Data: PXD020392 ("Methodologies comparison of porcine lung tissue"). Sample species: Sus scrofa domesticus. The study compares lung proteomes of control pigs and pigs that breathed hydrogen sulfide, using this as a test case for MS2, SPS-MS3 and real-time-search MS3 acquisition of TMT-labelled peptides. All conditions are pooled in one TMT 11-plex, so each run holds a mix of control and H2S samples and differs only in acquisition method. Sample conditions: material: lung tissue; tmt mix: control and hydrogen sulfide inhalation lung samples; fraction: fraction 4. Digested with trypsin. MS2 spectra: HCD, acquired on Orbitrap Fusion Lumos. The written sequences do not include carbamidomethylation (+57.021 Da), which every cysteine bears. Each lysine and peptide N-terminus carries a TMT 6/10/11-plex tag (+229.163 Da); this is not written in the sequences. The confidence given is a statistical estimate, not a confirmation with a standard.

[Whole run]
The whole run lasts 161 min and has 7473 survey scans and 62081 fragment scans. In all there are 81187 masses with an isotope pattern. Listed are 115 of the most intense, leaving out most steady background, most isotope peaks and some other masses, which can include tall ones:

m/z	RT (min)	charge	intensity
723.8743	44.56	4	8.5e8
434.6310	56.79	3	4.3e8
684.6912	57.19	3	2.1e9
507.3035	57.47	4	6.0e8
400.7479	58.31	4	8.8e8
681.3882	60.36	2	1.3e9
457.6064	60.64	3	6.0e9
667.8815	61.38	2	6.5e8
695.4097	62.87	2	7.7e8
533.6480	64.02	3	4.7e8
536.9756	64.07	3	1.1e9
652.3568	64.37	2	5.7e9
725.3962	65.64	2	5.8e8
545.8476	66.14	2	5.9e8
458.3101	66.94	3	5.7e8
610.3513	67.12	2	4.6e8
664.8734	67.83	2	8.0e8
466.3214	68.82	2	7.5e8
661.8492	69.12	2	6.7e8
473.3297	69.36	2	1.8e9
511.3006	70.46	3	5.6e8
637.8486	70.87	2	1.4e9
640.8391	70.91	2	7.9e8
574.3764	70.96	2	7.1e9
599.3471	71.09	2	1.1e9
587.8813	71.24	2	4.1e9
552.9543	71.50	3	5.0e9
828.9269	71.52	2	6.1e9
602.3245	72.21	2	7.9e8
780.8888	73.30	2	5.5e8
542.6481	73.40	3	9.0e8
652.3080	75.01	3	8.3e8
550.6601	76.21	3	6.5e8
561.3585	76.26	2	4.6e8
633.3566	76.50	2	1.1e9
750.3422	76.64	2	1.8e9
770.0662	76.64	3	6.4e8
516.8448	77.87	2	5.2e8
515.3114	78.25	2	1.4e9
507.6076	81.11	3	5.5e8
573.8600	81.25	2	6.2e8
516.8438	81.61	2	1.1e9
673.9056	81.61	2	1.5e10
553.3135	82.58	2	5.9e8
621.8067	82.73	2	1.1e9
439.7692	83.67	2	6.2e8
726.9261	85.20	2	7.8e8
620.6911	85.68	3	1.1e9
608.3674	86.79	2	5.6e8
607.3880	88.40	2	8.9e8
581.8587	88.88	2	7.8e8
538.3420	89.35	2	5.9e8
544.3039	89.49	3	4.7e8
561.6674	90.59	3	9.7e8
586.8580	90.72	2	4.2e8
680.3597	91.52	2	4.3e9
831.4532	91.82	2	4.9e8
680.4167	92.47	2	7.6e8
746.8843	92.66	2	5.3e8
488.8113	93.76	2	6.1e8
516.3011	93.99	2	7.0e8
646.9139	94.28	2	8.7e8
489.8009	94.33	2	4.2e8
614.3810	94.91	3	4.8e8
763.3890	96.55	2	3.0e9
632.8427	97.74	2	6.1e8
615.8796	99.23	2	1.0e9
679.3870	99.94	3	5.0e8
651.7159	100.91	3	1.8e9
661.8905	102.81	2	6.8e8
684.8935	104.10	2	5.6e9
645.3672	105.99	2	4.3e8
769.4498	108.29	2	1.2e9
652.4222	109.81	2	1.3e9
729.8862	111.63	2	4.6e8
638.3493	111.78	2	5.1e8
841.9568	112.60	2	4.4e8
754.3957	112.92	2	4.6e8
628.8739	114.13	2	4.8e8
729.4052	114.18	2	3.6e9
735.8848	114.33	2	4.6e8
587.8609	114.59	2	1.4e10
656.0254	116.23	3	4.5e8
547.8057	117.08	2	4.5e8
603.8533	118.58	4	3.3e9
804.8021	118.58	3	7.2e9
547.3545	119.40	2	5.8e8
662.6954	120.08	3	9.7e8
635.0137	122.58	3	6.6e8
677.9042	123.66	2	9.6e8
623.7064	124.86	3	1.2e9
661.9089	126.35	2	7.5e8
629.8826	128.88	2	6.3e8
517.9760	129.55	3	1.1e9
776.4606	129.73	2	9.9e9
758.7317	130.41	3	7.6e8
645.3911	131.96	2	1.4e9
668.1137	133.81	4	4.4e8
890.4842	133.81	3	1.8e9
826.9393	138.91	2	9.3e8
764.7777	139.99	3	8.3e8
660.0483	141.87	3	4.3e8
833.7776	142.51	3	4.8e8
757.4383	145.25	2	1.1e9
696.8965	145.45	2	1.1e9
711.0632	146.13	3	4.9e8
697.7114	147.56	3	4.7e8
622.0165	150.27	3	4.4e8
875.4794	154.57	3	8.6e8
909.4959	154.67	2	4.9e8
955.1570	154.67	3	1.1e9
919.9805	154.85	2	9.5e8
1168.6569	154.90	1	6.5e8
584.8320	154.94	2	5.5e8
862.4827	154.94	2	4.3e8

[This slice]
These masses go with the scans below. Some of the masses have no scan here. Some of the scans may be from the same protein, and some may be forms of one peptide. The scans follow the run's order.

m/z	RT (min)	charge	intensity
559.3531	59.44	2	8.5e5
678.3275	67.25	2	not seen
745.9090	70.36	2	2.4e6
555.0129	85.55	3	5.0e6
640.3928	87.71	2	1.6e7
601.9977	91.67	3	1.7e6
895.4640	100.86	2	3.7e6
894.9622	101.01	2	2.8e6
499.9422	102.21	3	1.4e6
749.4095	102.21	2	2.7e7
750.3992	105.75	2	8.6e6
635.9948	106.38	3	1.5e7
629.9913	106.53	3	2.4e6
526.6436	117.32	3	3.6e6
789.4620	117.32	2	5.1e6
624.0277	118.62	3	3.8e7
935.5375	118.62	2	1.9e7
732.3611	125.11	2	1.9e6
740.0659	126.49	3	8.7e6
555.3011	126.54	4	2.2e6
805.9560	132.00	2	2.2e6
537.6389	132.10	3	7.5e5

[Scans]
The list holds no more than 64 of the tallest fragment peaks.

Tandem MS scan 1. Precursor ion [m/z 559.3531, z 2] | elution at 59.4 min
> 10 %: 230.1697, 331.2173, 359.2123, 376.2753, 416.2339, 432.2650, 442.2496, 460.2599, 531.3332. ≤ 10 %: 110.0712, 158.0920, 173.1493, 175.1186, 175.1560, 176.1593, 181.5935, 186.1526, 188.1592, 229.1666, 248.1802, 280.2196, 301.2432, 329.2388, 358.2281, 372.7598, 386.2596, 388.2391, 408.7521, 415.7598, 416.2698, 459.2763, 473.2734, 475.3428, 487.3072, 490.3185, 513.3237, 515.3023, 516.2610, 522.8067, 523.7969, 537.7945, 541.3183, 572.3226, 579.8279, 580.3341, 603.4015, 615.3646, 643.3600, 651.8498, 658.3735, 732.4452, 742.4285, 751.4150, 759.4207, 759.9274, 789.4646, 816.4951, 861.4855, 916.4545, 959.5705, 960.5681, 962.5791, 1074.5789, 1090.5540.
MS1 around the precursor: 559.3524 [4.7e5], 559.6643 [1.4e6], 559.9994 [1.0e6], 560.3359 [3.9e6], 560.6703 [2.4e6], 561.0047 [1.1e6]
Ion assignments:
ion	m/z
y1	376.2753
y2	475.3428
y4	603.4015
y5	732.4452
y6	789.4646
b1	329.2388
b2	386.2596
b3	515.3023
b4	572.3226
b5	643.3600
b6	742.4285
a1	301.2432
a3	487.3072
a5	615.3646
whole tag	230.1697
Possible peptides:
1. VGEGAVK (90%)
Source protein: Protein O-mannose kinase (A0A4X1U8T9)

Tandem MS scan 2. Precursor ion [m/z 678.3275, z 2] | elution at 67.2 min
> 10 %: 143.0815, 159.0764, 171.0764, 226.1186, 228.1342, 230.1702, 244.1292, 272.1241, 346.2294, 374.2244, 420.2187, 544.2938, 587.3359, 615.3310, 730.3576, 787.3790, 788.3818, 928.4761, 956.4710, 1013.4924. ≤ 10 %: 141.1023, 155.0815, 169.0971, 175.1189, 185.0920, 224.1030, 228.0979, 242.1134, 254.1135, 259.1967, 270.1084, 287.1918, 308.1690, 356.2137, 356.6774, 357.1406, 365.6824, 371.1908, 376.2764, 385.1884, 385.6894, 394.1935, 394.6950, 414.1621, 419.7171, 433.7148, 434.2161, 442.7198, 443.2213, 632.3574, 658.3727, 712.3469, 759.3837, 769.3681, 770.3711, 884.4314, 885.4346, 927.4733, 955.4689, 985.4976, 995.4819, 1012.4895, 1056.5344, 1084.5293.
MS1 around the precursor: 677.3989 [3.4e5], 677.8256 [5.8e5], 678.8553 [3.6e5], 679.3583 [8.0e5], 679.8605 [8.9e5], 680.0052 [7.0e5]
Ion assignments: no assignments
Possible peptides: unknown

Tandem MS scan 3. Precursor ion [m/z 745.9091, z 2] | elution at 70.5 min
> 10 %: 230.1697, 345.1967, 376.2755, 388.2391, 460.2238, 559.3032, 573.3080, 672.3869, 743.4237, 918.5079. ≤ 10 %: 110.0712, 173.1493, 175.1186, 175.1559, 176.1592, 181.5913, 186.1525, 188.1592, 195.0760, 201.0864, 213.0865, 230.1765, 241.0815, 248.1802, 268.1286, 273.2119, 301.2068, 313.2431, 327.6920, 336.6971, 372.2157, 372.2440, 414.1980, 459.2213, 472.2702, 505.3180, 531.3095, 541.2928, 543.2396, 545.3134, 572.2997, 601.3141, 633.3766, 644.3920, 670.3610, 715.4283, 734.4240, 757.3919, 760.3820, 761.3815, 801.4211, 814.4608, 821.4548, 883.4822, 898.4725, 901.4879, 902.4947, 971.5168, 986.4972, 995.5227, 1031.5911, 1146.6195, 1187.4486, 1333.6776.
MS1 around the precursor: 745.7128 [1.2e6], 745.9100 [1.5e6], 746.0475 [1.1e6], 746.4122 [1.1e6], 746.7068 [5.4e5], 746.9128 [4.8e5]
Ion assignments:
ion	m/z
y1	376.2755
y2	505.3180
y3	633.3766
y4	734.4240
y5	821.4548
y6	918.5079
y7	1031.5911
y8	1146.6195
b1	345.1967
b2	460.2238
b3	573.3080
b4	670.3610
b5	757.3919
b7	986.4972
y6-NH3	901.4879
a3	545.3134
int PSTQ	414.1980
int PSTQE	543.2396
whole tag	230.1697
Possible peptides:
1. DDIPSTQEK (99%)
Source protein: Transforming growth factor beta receptor type 3 (TGFBR3, P35054)

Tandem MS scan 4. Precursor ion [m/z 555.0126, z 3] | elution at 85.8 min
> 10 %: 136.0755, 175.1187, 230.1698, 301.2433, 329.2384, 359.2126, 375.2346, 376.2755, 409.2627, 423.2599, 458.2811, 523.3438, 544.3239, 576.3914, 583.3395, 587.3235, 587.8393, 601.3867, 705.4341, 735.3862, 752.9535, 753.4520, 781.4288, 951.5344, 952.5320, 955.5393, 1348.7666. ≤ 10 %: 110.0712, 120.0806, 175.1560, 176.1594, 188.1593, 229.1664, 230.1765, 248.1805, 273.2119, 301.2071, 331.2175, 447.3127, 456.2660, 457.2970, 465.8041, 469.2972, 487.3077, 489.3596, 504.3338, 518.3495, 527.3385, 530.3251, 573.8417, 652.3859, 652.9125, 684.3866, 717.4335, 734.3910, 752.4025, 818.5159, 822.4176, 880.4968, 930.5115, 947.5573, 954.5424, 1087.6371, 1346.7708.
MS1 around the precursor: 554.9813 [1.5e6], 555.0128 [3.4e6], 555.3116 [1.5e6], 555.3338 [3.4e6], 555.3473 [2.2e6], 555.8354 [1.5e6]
Ion assignments:
ion	m/z
y1	376.2755
y2	489.3596
y3	576.3914
y4	705.4341
y5	818.5159
y6	947.5573
y7^2	652.9125
b1	359.2126
b3^2	423.2599
b5	1087.6371
b5^2	544.3239
b6^2	587.8393
a1	331.2175
whole tag	230.1698
Possible peptides:
1. EKELESIK (99%)
Source protein: Formin-like 3 (FMNL3, A0A0B8S083)

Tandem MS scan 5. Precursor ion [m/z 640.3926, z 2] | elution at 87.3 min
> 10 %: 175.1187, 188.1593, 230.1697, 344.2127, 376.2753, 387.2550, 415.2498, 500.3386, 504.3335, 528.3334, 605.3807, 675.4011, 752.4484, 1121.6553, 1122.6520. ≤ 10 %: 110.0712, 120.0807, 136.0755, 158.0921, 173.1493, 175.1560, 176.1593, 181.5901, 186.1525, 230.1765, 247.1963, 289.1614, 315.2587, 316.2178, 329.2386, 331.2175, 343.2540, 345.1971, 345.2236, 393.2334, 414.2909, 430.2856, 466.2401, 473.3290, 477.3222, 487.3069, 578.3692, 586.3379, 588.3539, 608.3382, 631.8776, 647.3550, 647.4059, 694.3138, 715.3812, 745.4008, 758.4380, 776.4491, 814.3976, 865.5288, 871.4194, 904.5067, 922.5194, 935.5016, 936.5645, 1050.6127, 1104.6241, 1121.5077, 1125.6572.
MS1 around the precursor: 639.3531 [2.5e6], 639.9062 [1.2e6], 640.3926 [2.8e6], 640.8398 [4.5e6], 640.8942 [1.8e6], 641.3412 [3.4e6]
Ion assignments:
ion	m/z
y1	376.2753
y2	504.3335
y3	605.3807
y4	752.4484
y5	865.5288
y6	936.5645
b1	344.2127
b2	415.2498
b3	528.3334
b4	675.4011
b5	776.4491
b6	904.5067
y2-NH3	487.3069
y3-NH3	588.3539
b5-H2O	758.4380
a1	316.2178
a2	387.2550
a3	500.3386
a4	647.4059
p-NH3^2	631.8776
F immonium	120.0807
whole tag	230.1697
Possible peptides:
1. NAIFTQK (99%)
Source protein: Flavin-containing monooxygenase (A0A8D1QH68)

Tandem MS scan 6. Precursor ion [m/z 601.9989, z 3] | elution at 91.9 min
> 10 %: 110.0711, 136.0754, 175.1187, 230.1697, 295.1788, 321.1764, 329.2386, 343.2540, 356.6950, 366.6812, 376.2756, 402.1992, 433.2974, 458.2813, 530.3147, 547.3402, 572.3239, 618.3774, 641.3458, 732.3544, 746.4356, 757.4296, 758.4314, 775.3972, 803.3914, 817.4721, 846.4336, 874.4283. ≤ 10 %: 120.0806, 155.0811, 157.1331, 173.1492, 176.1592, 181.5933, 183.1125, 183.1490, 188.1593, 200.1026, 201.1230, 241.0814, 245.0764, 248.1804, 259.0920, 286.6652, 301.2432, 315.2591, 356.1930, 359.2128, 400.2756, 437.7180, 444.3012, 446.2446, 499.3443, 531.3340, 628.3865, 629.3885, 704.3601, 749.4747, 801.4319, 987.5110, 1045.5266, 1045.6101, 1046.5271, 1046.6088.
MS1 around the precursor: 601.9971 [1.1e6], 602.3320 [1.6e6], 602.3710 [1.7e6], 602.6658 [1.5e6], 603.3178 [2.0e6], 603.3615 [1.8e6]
Ion assignments:
ion	m/z
y1	376.2756
y2	433.2974
y3	547.3402
y4	618.3774
y6	746.4356
y7	817.4721
b1	329.2386
b2	458.2813
b3	572.3239
b4	732.3544
b5	803.3914
b6	874.4283
b7	987.5110
y3-NH3	530.3147
a1	301.2432
a4	704.3601
a5	775.3972
a6	846.4336
int AGA	200.1026
whole tag	230.1697
Possible peptides:
1. VENCAALAGAANGK (99%)
Source protein: C-type lectin domain family 3 member B (CLEC3B, A0A4X1TEJ3)

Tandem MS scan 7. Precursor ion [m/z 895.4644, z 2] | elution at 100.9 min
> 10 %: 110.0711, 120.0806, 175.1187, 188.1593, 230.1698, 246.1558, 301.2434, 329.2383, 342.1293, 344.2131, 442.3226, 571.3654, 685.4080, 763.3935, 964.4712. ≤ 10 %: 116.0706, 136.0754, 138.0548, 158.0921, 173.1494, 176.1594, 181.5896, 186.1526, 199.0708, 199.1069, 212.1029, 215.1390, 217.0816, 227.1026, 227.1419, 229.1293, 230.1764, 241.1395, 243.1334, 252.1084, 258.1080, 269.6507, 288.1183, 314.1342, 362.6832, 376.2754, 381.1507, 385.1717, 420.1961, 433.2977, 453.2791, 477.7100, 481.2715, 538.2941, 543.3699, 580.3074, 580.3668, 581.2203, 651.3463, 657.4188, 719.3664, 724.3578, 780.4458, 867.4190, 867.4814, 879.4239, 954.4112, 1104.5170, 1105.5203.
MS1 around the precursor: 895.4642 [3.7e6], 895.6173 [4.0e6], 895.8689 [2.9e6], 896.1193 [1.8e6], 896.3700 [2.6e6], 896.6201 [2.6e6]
Ion assignments:
ion	m/z
y1	175.1187
y2	246.1558
y7	763.3935
y10	1104.5170
b1	329.2383
b2	442.3226
b3	571.3654
b4	685.4080
y1-NH3	158.0921
y2-NH3	229.1293
a1	301.2434
a3	543.3699
int PED	342.1293
whole tag	230.1698
y10 M+1	1105.5203
Possible peptides:
1. VLENPEDTSSLEAR with an M+1 precursor (99%)
Source protein: Small ribosomal subunit protein uS15m (MRPS15, A0A8D0WNC9)

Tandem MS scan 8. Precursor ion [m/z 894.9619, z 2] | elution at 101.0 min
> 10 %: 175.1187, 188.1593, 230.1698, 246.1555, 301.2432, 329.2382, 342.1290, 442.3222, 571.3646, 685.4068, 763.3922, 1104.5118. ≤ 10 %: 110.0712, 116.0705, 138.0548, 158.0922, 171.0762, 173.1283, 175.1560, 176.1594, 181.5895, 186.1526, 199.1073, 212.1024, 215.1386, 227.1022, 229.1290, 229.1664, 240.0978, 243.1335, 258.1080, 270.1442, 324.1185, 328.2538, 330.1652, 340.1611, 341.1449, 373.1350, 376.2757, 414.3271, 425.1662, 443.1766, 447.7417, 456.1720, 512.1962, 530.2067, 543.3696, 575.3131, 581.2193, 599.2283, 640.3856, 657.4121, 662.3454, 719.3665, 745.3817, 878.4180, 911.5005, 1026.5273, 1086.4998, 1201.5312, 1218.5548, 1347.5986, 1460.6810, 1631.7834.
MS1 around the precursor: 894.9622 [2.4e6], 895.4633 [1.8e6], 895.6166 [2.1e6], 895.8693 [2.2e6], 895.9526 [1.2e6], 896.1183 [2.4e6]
Ion assignments:
ion	m/z
y1	175.1187
y2	246.1555
y5	575.3131
y6	662.3454
y7	763.3922
y8	878.4180
y10	1104.5118
y11	1218.5548
y12	1347.5986
y13	1460.6810
b1	329.2382
b2	442.3222
b3	571.3646
b4	685.4068
b6	911.5005
b7	1026.5273
y1-NH3	158.0922
y2-NH3	229.1290
y7-H2O	745.3817
y10-H2O	1086.4998
y11-NH3	1201.5312
a1	301.2432
a2	414.3271
a3	543.3696
a4	657.4121
int PE-CO	199.1073
int NP	212.1024
int LE-CO	215.1386
int PE	227.1022
int LE	243.1335
int PED-H2O	324.1185
int SLE	330.1652
int ENP	341.1449
int PED	342.1290
int PEDT	443.1766
int NPED	456.1720
int PEDTS	530.2067
whole tag	230.1698
Possible peptides:
1. VLENPEDTSSLEAR (99%)
Source protein: Small ribosomal subunit protein uS15m (MRPS15, A0A8D0WNC9)

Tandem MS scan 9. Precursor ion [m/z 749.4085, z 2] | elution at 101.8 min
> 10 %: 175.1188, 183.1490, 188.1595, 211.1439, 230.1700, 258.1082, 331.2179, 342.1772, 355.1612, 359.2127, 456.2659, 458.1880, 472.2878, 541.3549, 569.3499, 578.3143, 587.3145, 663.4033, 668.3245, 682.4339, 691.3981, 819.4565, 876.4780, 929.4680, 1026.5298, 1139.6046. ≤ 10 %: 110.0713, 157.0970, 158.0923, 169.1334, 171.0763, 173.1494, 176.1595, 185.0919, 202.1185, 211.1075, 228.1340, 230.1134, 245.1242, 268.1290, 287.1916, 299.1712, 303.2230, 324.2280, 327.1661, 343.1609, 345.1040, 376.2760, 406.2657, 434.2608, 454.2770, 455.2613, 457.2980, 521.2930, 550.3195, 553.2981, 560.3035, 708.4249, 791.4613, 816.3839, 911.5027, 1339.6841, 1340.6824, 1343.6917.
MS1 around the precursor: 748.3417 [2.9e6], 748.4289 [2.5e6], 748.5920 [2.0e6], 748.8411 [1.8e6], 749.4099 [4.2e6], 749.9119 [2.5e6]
Ion assignments:
ion	m/z
y1	175.1188
y4	472.2878
y5	587.3145
y7	816.3839
y8	929.4680
b1	359.2127
b2	456.2659
b3	569.3499
b4	682.4339
b6	911.5027
b7	1026.5298
b8	1139.6046
y1-NH3	158.0923
y2-NH3	245.1242
y3-NH3	342.1772
y4-H2O	454.2770
y4-NH3	455.2613
y6-NH3^2	343.1609
a1	331.2179
a3	541.3549
int PS-CO	157.0970
int PI-CO	183.1490
int PS	185.0919
int PI	211.1439
int LN	228.1340
int PIL	324.2280
int NDD	345.1040
int LNDD	458.1880
int PILND	553.2981
int PILNDD	668.3245
whole tag	230.1700
Possible peptides:
1. EPILNDDLPSR (99%)
Source protein: Flavin-containing monooxygenase (A0A8D1QH68)

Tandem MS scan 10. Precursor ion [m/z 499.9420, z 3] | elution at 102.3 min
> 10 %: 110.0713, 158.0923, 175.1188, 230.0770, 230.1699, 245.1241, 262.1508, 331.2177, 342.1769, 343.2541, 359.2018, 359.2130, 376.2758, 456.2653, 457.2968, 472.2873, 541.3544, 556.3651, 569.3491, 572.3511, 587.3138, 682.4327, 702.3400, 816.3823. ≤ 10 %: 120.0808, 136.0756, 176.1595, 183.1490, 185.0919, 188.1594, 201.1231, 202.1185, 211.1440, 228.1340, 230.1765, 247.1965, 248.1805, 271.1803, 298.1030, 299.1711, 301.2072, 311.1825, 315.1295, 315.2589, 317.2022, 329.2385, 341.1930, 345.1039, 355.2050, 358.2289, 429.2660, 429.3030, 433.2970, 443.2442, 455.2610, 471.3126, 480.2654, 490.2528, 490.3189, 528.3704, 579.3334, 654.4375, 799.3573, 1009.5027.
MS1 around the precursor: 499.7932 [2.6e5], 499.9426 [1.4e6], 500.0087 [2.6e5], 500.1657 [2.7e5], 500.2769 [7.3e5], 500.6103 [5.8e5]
Same neutral mass as scan 9, in a different charge state and at about the same time. Recurring here: that scan's b1, b2, b3, b4, y1, y4, y5 and y7.
Ion assignments:
ion	m/z
y1	175.1188
y2	262.1508
y3	359.2018
y4	472.2873
y5	587.3138
y6	702.3400
y7	816.3823
b1	359.2130
b2	456.2653
b3	569.3491
b4	682.4327
y1-NH3	158.0923
y2-NH3	245.1241
y3-H2O	341.1930
y3-NH3	342.1769
y4-NH3	455.2610
y4-NH3^2	228.1340
y7-NH3	799.3573
b7-NH3	1009.5027
a1	331.2177
a3	541.3544
a4	654.4375
int PI-CO	183.1490
int PS	185.0919
int PI	211.1440
int ND	230.0770
int NDD	345.1039
whole tag	230.1699
Possible peptides:
1. EPILNDDLPSR (99%)
Source protein: Flavin-containing monooxygenase (A0A8D1QH68)

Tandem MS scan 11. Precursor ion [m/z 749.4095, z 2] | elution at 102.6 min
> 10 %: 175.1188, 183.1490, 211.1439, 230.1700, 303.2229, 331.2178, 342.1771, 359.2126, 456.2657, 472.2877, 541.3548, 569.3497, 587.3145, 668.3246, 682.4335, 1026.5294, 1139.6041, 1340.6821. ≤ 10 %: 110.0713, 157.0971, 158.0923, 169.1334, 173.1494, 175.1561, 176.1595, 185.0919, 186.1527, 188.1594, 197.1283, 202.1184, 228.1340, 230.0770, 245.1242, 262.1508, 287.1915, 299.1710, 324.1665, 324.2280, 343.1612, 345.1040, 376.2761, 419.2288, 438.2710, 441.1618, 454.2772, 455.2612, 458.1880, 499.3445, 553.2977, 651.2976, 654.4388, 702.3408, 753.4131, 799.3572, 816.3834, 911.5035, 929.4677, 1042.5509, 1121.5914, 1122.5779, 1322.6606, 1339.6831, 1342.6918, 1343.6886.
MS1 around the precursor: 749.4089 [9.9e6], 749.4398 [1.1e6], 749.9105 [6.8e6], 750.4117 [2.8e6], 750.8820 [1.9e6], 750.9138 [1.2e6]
Same neutral mass as scan 10, in a different charge state and at about the same time. The peaks in common include that scan's b3, b4, y1, y2, y4, y5, y6 and y7.
Ion assignments:
ion	m/z
y1	175.1188
y2	262.1508
y4	472.2877
y5	587.3145
y6	702.3408
y7	816.3834
y8	929.4677
y9	1042.5509
b1	359.2126
b2	456.2657
b3	569.3497
b4	682.4335
b6	911.5035
b7	1026.5294
b8	1139.6041
y1-NH3	158.0923
y2-NH3	245.1242
y3-NH3	342.1771
y4-H2O	454.2772
y4-NH3	455.2612
y6-NH3^2	343.1612
y7-NH3	799.3572
b8-NH3	1122.5779
a1	331.2178
a3	541.3548
a4	654.4388
int PS-CO	157.0971
int PI-CO	183.1490
int PS	185.0919
int PI	211.1439
int LN	228.1340
int ND	230.0770
int PIL	324.2280
int NDD	345.1040
int PILN	438.2710
int LNDD	458.1880
int PILND	553.2977
int PILNDD	668.3246
whole tag	230.1700
Possible peptides:
1. EPILNDDLPSR (99%)
Source protein: Flavin-containing monooxygenase (A0A8D1QH68)

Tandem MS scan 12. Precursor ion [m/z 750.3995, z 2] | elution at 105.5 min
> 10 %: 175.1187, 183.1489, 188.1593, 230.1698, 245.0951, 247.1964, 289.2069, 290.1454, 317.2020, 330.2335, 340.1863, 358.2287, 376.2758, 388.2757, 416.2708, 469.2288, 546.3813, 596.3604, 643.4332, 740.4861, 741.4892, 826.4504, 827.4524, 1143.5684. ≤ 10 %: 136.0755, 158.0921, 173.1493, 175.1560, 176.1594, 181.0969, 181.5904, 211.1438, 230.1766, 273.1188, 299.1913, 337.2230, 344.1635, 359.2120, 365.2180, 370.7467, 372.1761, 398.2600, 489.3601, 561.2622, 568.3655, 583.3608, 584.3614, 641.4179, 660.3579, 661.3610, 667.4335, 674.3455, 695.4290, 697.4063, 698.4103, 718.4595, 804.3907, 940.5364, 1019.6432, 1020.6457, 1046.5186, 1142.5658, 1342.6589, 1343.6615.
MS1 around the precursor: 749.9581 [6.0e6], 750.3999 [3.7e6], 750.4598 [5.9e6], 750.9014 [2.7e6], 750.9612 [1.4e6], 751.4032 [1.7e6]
Ion assignments:
ion	m/z
y1	175.1187
y2	290.1454
y5	561.2622
y6	674.3455
y10	1142.5658
b1	358.2287
b3	568.3655
b4	697.4063
b5	826.4504
y1-NH3	158.0921
y2-NH3	273.1188
a1	330.2335
whole tag	230.1698
Possible peptides:
1. QPLEELAAEDR (99%)
Source protein: Formin-like 3 (FMNL3, A0A0B8S083)
Further peaks fit a co-eluting peptide: SVPM(+15.99)VPPGIK, charge 2, m/z 749.96; its peaks: y1 376.2758, b2 416.2708, y2 489.3601, y3 546.3813, y4 643.4332, b4 660.3579, y5 740.4861

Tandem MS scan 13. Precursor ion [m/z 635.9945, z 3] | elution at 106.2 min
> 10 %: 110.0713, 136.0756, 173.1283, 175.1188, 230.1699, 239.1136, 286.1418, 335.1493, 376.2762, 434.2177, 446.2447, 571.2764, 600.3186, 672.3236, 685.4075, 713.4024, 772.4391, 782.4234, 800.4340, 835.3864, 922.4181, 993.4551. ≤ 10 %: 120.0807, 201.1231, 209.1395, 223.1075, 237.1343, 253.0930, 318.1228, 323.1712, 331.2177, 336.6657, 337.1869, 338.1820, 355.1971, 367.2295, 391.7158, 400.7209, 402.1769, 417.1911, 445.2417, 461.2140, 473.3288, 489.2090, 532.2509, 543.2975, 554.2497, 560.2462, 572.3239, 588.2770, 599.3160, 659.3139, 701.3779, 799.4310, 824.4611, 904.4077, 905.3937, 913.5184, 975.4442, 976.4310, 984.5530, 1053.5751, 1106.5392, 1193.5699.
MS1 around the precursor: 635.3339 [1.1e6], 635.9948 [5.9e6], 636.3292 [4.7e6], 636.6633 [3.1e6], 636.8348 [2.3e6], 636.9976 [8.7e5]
Ion assignments:
ion	m/z
y1	175.1188
y2	335.1493
y3	434.2177
y4	571.2764
y4^2	286.1418
y5	672.3236
y5^2	336.6657
y6	835.3864
y7	922.4181
y8	993.4551
y9	1106.5392
y10	1193.5699
b1	331.2177
b2	446.2447
b3	543.2975
b4	600.3186
b5	713.4024
b6	800.4340
b7	913.5184
b8	984.5530
y2-NH3	318.1228
y3-NH3	417.1911
y4-NH3	554.2497
y7-H2O	904.4077
y7-NH3	905.3937
y8-H2O	975.4442
y8-NH3	976.4310
b6-H2O	782.4234
b9-H2O	1053.5751
a4	572.3239
a5	685.4075
a6	772.4391
int LS-CO	173.1283
int LS	201.1231
int HV-CO	209.1395
int HV	237.1343
int TH	239.1136
int THV	338.1820
int PGLS	355.1971
int YTH	402.1769
int SYTH	489.2090
H immonium	110.0713
Y immonium	136.0756
whole tag	230.1699
Possible peptides:
1. TDPGLSIASYTHVCR (99%)
Source protein: UPAR/Ly6 domain-containing protein (A0A8D0NWG3)

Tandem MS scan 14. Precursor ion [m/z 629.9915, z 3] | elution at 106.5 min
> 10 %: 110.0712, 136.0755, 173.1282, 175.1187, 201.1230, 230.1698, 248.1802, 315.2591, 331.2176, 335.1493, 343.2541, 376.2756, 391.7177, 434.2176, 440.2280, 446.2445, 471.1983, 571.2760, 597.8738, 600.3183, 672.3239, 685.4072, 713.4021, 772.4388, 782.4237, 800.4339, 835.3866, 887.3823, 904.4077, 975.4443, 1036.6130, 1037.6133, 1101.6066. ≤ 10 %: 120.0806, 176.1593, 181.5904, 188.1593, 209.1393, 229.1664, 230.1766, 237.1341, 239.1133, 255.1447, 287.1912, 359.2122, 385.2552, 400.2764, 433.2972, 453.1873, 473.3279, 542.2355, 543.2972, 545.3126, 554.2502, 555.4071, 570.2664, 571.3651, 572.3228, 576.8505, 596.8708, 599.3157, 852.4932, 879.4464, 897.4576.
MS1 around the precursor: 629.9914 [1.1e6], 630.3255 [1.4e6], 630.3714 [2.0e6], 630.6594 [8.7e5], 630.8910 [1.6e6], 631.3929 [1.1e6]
Compared with scan 13, this peptide measures about 18.01 Da lighter. Recurring here: scan 13's b5, b6, y1, y2, y3, y4, y5 and y6. Shifted by that mass: scan 13's y7 to 904.4077, y8 to 975.4443.
Ion assignments:
ion	m/z
y1	175.1187
y2	335.1493
y3	434.2176
y4	571.2760
y5	672.3239
y6	835.3866
y7	904.4077
y8	975.4443
b1	331.2176
b2	446.2445
b3	543.2972
b4	600.3183
b5	713.4021
b6	800.4339
y4-NH3	554.2502
y7-NH3	887.3823
b6-H2O	782.4237
a4	572.3228
a5	685.4072
a6	772.4388
int LS-CO	173.1282
int LS	201.1230
int HV-CO	209.1393
int HV	237.1341
int TH	239.1133
int S(-18.01)YTH	471.1983
H immonium	110.0712
Y immonium	136.0755
whole tag	230.1698
Possible peptides:
1. TDPGLSIAS(-18.01)YTHVCR (90%)
Source protein: UPAR/Ly6 domain-containing protein (A0A8D0NWG3)

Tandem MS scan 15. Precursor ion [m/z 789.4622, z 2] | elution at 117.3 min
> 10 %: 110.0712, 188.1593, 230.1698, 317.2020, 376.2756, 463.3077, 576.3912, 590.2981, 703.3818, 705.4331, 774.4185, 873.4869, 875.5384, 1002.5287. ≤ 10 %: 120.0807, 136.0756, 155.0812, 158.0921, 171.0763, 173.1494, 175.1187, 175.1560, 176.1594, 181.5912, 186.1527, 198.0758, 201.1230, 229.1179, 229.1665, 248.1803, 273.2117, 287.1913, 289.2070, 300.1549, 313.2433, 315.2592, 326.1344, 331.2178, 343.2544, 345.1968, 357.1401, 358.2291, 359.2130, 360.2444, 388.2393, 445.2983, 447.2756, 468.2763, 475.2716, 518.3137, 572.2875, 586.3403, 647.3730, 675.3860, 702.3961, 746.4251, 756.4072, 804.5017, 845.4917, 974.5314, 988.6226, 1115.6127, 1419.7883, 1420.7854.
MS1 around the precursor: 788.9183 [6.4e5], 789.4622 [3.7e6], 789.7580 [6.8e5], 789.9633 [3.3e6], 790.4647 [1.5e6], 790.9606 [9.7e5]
Ion assignments:
ion	m/z
y1	376.2756
y2	463.3077
y3	576.3912
y4	705.4331
y5	804.5017
y6	875.5384
y7	988.6226
b1	317.2020
b2	388.2393
b3	475.2716
b4	590.2981
b5	703.3818
b6	774.4185
b7	873.4869
b8	1002.5287
b9	1115.6127
y2-H2O	445.2983
b4-H2O	572.2875
b6-H2O	756.4072
a1	289.2070
a2	360.2444
a3	447.2756
a5	675.3860
a6	746.4251
a7	845.4917
a8	974.5314
int LS	201.1230
int DI	229.1179
int DIA	300.1549
whole tag	230.1698
Possible peptides:
1. SASDIAVELSK (99%)
Source protein: Flavin-containing monooxygenase (A0A8D1QH68)

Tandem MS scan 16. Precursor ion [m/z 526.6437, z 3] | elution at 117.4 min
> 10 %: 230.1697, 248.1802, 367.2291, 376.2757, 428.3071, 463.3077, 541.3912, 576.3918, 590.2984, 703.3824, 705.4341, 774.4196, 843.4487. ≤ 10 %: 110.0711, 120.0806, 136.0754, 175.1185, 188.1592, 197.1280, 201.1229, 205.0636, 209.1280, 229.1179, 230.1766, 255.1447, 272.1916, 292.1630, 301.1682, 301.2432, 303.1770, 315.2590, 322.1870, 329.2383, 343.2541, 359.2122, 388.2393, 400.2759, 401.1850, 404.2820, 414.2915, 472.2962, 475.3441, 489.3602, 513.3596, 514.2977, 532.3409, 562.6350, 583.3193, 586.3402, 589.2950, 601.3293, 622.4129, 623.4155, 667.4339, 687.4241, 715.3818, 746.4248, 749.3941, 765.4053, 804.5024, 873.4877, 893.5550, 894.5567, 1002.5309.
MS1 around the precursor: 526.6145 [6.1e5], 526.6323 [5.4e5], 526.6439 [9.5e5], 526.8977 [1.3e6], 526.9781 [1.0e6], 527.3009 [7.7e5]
Same neutral mass as scan 15, in a different charge state and at about the same time. Recurring here: that scan's b6, b7, b8, y1, y2, y3, y4 and y5.
Ion assignments:
ion	m/z
y1	376.2757
y2	463.3077
y3	576.3918
y4	705.4341
y5	804.5024
b2	388.2393
b4	590.2984
b5	703.3824
b6	774.4196
b7	873.4877
b8	1002.5309
y4-H2O	687.4241
a6	746.4248
int LS	201.1229
int DI	229.1179
whole tag	230.1697
Possible peptides:
1. SASDIAVELSK (99%)
Source protein: Flavin-containing monooxygenase (A0A8D1QH68)

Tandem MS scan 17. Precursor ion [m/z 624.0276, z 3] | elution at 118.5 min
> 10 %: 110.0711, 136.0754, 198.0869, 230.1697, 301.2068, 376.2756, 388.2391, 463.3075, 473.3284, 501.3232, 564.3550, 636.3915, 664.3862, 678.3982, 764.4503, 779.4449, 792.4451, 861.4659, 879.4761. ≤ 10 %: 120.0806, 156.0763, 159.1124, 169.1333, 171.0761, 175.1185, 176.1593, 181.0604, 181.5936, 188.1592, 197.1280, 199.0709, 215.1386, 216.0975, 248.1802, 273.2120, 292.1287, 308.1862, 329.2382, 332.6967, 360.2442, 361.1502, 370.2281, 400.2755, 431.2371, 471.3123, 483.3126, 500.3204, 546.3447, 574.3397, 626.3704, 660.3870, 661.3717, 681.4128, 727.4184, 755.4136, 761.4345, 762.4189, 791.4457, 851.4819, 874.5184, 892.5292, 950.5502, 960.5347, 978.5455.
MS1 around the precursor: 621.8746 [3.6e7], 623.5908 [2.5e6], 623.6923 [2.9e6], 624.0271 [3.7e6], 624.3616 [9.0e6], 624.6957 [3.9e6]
Ion assignments:
ion	m/z
y1	376.2756
y2	463.3075
y3	564.3550
y4	678.3982
y5	779.4449
y6	892.5292
b1	301.2068
b2	388.2391
b3	501.3232
b4	664.3862
b5	792.4451
b6	879.4761
b7	978.5455
y3-H2O	546.3447
y4-H2O	660.3870
y4-NH3	661.3717
y5-H2O	761.4345
y5-NH3	762.4189
y6-H2O	874.5184
b2-H2O	370.2281
b3-H2O	483.3126
b6-H2O	861.4659
b7-H2O	960.5347
a1	273.2120
a2	360.2442
a3	473.3284
a4	636.3915
a5	764.4503
a6	851.4819
a7	950.5502
int IT-H2O	197.1280
int QS-H2O	198.0869
int IT	215.1386
int QS	216.0975
int YQ	292.1287
Y immonium	136.0754
whole tag	230.1697
Possible peptides:
1. ASIYQSVITNTSK (99%)
Source protein: Flavin-containing monooxygenase (A0A8D1QH68)

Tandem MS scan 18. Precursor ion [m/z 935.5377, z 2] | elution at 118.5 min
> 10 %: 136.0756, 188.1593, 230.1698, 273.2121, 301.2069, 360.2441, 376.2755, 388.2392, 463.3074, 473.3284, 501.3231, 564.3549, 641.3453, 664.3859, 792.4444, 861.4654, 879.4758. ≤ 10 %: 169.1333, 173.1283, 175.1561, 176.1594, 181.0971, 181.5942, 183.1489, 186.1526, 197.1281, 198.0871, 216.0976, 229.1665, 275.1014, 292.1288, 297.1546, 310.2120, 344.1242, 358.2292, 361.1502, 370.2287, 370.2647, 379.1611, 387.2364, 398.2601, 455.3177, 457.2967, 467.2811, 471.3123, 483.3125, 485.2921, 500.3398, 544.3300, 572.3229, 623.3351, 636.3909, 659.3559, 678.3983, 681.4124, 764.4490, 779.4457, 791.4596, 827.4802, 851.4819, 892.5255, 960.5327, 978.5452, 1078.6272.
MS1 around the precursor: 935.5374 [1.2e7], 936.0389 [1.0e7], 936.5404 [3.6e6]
The same neutral mass as scan 17, in a different charge state and at about the same time. Recurring here: that scan's b6, b7, y1, y2, y3, y4, y5 and y6.
Ion assignments:
ion	m/z
y1	376.2755
y2	463.3074
y3	564.3549
y4	678.3983
y5	779.4457
y6	892.5255
y8	1078.6272
b1	301.2069
b2	388.2392
b3	501.3231
b4	664.3859
b5	792.4444
b6	879.4758
b7	978.5452
b2-H2O	370.2287
b3-H2O	483.3125
b6-H2O	861.4654
b7-H2O	960.5327
a1	273.2121
a2	360.2441
a3	473.3284
a4	636.3909
a5	764.4490
a6	851.4819
int QS-H2O	198.0871
int QS	216.0976
int YQ	292.1288
int YQS-H2O	361.1502
int YQS	379.1611
Y immonium	136.0756
whole tag	230.1698
Possible peptides:
1. ASIYQSVITNTSK (99%)
Source protein: Flavin-containing monooxygenase (A0A8D1QH68)

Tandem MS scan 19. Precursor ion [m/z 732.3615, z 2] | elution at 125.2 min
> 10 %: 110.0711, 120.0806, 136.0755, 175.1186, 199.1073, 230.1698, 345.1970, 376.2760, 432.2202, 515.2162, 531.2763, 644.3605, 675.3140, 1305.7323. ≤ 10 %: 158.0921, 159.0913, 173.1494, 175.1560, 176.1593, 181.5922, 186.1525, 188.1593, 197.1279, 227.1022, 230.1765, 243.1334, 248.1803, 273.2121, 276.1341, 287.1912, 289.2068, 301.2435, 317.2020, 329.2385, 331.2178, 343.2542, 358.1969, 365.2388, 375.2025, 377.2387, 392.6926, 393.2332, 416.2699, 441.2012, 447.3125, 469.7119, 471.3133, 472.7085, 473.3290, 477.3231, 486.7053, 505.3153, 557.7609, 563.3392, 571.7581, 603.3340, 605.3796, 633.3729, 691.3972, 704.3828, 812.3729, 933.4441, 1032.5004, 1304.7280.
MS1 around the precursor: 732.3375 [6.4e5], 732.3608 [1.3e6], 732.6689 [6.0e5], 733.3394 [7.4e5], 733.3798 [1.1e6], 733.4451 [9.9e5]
Ion assignments:
ion	m/z
y1	175.1186
y3	432.2202
y7	933.4441
b2	531.2763
b3	644.3605
b6	1032.5004
y1-NH3	158.0921
W immonium	159.0913
whole tag	230.1698
Possible peptides:
1. WDLICDQER (95%)
Source protein: Formin-like 3 (FMNL3, A0A0B8S083)

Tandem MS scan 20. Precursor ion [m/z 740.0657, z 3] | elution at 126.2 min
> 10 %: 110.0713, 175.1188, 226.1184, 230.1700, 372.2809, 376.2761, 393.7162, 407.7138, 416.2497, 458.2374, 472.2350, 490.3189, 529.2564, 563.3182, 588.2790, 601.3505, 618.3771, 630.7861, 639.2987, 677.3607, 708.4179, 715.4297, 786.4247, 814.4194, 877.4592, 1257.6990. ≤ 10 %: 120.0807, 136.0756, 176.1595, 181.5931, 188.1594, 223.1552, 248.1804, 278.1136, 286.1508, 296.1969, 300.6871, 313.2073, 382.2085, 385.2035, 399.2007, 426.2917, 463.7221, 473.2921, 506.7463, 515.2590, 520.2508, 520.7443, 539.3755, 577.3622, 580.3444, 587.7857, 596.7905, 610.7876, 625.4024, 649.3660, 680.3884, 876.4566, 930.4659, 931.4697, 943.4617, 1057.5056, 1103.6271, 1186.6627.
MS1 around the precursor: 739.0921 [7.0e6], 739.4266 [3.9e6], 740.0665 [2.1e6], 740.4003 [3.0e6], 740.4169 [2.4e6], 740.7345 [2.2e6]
Ion assignments:
ion	m/z
y1	376.2761
y2	490.3189
y3	618.3771
y4	715.4297
b1	416.2497
b2	563.3182
b3	677.3607
b4	814.4194
b4^2	407.7138
b5	943.4617
b5^2	472.2350
b6	1057.5056
b6^2	529.2564
b7^2	610.7876
b8^2	639.2987
y2-NH3	473.2921
y3-NH3	601.3505
b4-NH3^2	399.2007
b5-NH3^2	463.7221
b6-H2O^2	520.2508
b6-NH3^2	520.7443
b8-NH3^2	630.7861
a3	649.3660
a4	786.4247
int PQ	226.1184
int NY	278.1136
H immonium	110.0713
F immonium	120.0807
Y immonium	136.0756
whole tag	230.1700
Possible peptides:
1. WFNHENYGLIPQNK (99%)
Source protein: Flavin-containing monooxygenase (A0A8D1QH68)

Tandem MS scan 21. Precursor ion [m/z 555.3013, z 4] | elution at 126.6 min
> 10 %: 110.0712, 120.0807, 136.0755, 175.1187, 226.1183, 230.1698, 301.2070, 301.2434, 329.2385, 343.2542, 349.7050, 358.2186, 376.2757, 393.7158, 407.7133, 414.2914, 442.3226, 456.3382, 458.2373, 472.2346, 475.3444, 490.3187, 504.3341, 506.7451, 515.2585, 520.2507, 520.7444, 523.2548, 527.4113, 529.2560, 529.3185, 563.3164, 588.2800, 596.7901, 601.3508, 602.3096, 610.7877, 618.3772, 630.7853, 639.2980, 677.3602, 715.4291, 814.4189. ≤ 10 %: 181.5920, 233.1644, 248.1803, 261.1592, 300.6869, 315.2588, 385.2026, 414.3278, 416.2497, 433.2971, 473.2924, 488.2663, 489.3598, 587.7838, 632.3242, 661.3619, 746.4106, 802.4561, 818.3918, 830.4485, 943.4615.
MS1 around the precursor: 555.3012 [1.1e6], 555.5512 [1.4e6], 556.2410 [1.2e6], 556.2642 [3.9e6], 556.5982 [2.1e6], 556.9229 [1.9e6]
Same neutral mass as scan 20, at another charge and at about the same time. Shared peaks include that scan's b5^2, b6^2, b7^2, b8^2, y1, y2, y3 and y4.
Ion assignments:
ion	m/z
y1	376.2757
y2	490.3187
y3	618.3772
y4	715.4291
y4^2	358.2186
b1	416.2497
b2	563.3164
b3	677.3602
b4	814.4189
b4^2	407.7133
b5	943.4615
b5^2	472.2346
b6^2	529.2560
b7^2	610.7877
b8^2	639.2980
y2-NH3	473.2924
y3-NH3	601.3508
y4-NH3^2	349.7050
b6-H2O^2	520.2507
b6-NH3^2	520.7444
b8-NH3^2	630.7853
int PQ	226.1183
H immonium	110.0712
F immonium	120.0807
Y immonium	136.0755
whole tag	230.1698
Possible peptides:
1. WFNHENYGLIPQNK (99%)
Source protein: Flavin-containing monooxygenase (A0A8D1QH68)

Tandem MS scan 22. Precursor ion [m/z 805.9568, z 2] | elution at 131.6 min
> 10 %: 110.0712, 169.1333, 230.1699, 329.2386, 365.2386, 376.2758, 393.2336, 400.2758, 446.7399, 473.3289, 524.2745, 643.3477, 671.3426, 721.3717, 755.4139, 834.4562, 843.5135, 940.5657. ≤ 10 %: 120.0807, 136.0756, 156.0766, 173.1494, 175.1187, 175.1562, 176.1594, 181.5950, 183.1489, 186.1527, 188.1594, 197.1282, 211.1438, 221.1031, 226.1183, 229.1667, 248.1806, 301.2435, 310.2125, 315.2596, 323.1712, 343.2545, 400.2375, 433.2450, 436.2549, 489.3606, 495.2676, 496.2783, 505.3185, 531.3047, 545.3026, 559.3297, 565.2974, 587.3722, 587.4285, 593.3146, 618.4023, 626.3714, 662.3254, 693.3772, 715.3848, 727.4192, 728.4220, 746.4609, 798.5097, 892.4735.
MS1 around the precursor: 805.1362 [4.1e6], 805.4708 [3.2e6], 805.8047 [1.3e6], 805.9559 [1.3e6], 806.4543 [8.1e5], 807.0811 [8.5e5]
Ion assignments:
ion	m/z
y1	376.2758
y2	505.3185
y3	618.4023
y4	746.4609
y5	843.5135
y6	940.5657
b1	393.2336
b2	524.2745
b3	671.3426
a1	365.2386
a2	496.2783
a3	643.3477
int PPQ	323.1712
int PPQL	436.2549
int PPQLE	565.2974
F immonium	120.0807
Y immonium	136.0756
whole tag	230.1699
Possible peptides:
1. YMFPPQLEK (99%)
Source protein: Flavin-containing monooxygenase (A0A8D1QH68)
Further peaks fit a co-eluting peptide: VAPEEHPVLLTEAPLNPK, charge 3, m/z 804.80; its peaks: b2 400.2758, y2 473.3289, y3 587.3722, b4 626.3714, b5 755.4139, b6 892.4735

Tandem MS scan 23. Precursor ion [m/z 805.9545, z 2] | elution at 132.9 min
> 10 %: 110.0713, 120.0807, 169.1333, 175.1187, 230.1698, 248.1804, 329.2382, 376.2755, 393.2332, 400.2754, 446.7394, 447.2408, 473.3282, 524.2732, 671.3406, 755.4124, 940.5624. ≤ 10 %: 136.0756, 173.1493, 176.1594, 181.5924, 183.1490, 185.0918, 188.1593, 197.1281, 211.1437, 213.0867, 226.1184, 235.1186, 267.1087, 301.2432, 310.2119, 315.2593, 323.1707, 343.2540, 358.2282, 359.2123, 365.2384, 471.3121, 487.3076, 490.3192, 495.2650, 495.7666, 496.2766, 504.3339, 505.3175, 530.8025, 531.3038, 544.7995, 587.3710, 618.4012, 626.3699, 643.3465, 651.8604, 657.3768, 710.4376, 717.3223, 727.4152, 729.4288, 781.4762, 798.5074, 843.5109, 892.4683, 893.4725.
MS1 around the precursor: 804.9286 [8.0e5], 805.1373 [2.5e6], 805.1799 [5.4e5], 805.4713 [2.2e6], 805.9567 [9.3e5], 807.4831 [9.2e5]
Same precursor as scan 22. Recurring here: scan 22's b1, b2, b3, y1, y2, y3, y5 and y6.
Ion assignments:
ion	m/z
y1	376.2755
y2	505.3175
y3	618.4012
y5	843.5109
y6	940.5624
b1	393.2332
b2	524.2732
b3	671.3406
y2-H2O	487.3076
y4-NH3	729.4288
a1	365.2384
a2	496.2766
a3	643.3465
int PPQ	323.1707
F immonium	120.0807
Y immonium	136.0756
whole tag	230.1698
Possible peptides:
1. YMFPPQLEK (99%)
Source protein: Flavin-containing monooxygenase (A0A8D1QH68)

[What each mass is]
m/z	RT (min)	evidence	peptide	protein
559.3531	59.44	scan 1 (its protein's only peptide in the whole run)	VGEGAVK	Protein O-mannose kinase (A0A4X1U8T9) (rests on one peptide)
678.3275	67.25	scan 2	unknown	-
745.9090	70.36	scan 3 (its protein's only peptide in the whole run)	DDIPSTQEK	TGFBR3 (rests on one peptide)
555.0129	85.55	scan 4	EKELESIK	FMNL3
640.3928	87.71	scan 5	NAIFTQK	Flavin-containing monooxygenase (A0A8D1QH68)
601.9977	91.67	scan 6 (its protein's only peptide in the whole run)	VENCAALAGAANGK	CLEC3B (rests on one peptide)
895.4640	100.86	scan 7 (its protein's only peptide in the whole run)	VLENPEDTSSLEAR with an M+1 precursor	MRPS15 (rests on one peptide)
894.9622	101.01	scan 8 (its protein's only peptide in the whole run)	VLENPEDTSSLEAR	MRPS15 (rests on one peptide)
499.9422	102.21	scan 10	EPILNDDLPSR	Flavin-containing monooxygenase (A0A8D1QH68)
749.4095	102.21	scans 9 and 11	EPILNDDLPSR	Flavin-containing monooxygenase (A0A8D1QH68)
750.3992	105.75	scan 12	QPLEELAAEDR	FMNL3
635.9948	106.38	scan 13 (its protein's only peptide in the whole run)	TDPGLSIASYTHVCR	UPAR/Ly6 domain-containing protein (A0A8D0NWG3) (rests on one peptide)
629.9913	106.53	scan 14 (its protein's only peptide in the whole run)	TDPGLSIAS(-18.01)YTHVCR	UPAR/Ly6 domain-containing protein (A0A8D0NWG3) (rests on one peptide)
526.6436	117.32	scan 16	SASDIAVELSK	Flavin-containing monooxygenase (A0A8D1QH68)
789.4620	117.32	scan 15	SASDIAVELSK	Flavin-containing monooxygenase (A0A8D1QH68)
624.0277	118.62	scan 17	ASIYQSVITNTSK	Flavin-containing monooxygenase (A0A8D1QH68)
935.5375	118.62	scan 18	ASIYQSVITNTSK	Flavin-containing monooxygenase (A0A8D1QH68)
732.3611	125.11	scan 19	WDLICDQER	FMNL3
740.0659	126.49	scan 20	WFNHENYGLIPQNK	Flavin-containing monooxygenase (A0A8D1QH68)
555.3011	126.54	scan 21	WFNHENYGLIPQNK	Flavin-containing monooxygenase (A0A8D1QH68)
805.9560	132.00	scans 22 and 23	YMFPPQLEK	Flavin-containing monooxygenase (A0A8D1QH68)
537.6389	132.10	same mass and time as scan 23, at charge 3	YMFPPQLEK	Flavin-containing monooxygenase (A0A8D1QH68)

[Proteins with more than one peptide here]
- Scans 4, 12 and 19: 3 peptides of Formin-like 3 (FMNL3, A0A0B8S083). These scans cover residues 64-72, 434-441 and 702-712 of its 1027 residues.
- Scans 5, 9, 10, 11, 15, 16, 17, 18, 20, 21, 22 and 23: 6 peptides of Flavin-containing monooxygenase (A0A8D1QH68). These scans cover residues 52-64, 195-205, 263-276, 281-291, 355-363 and 486-492 of its 535 residues.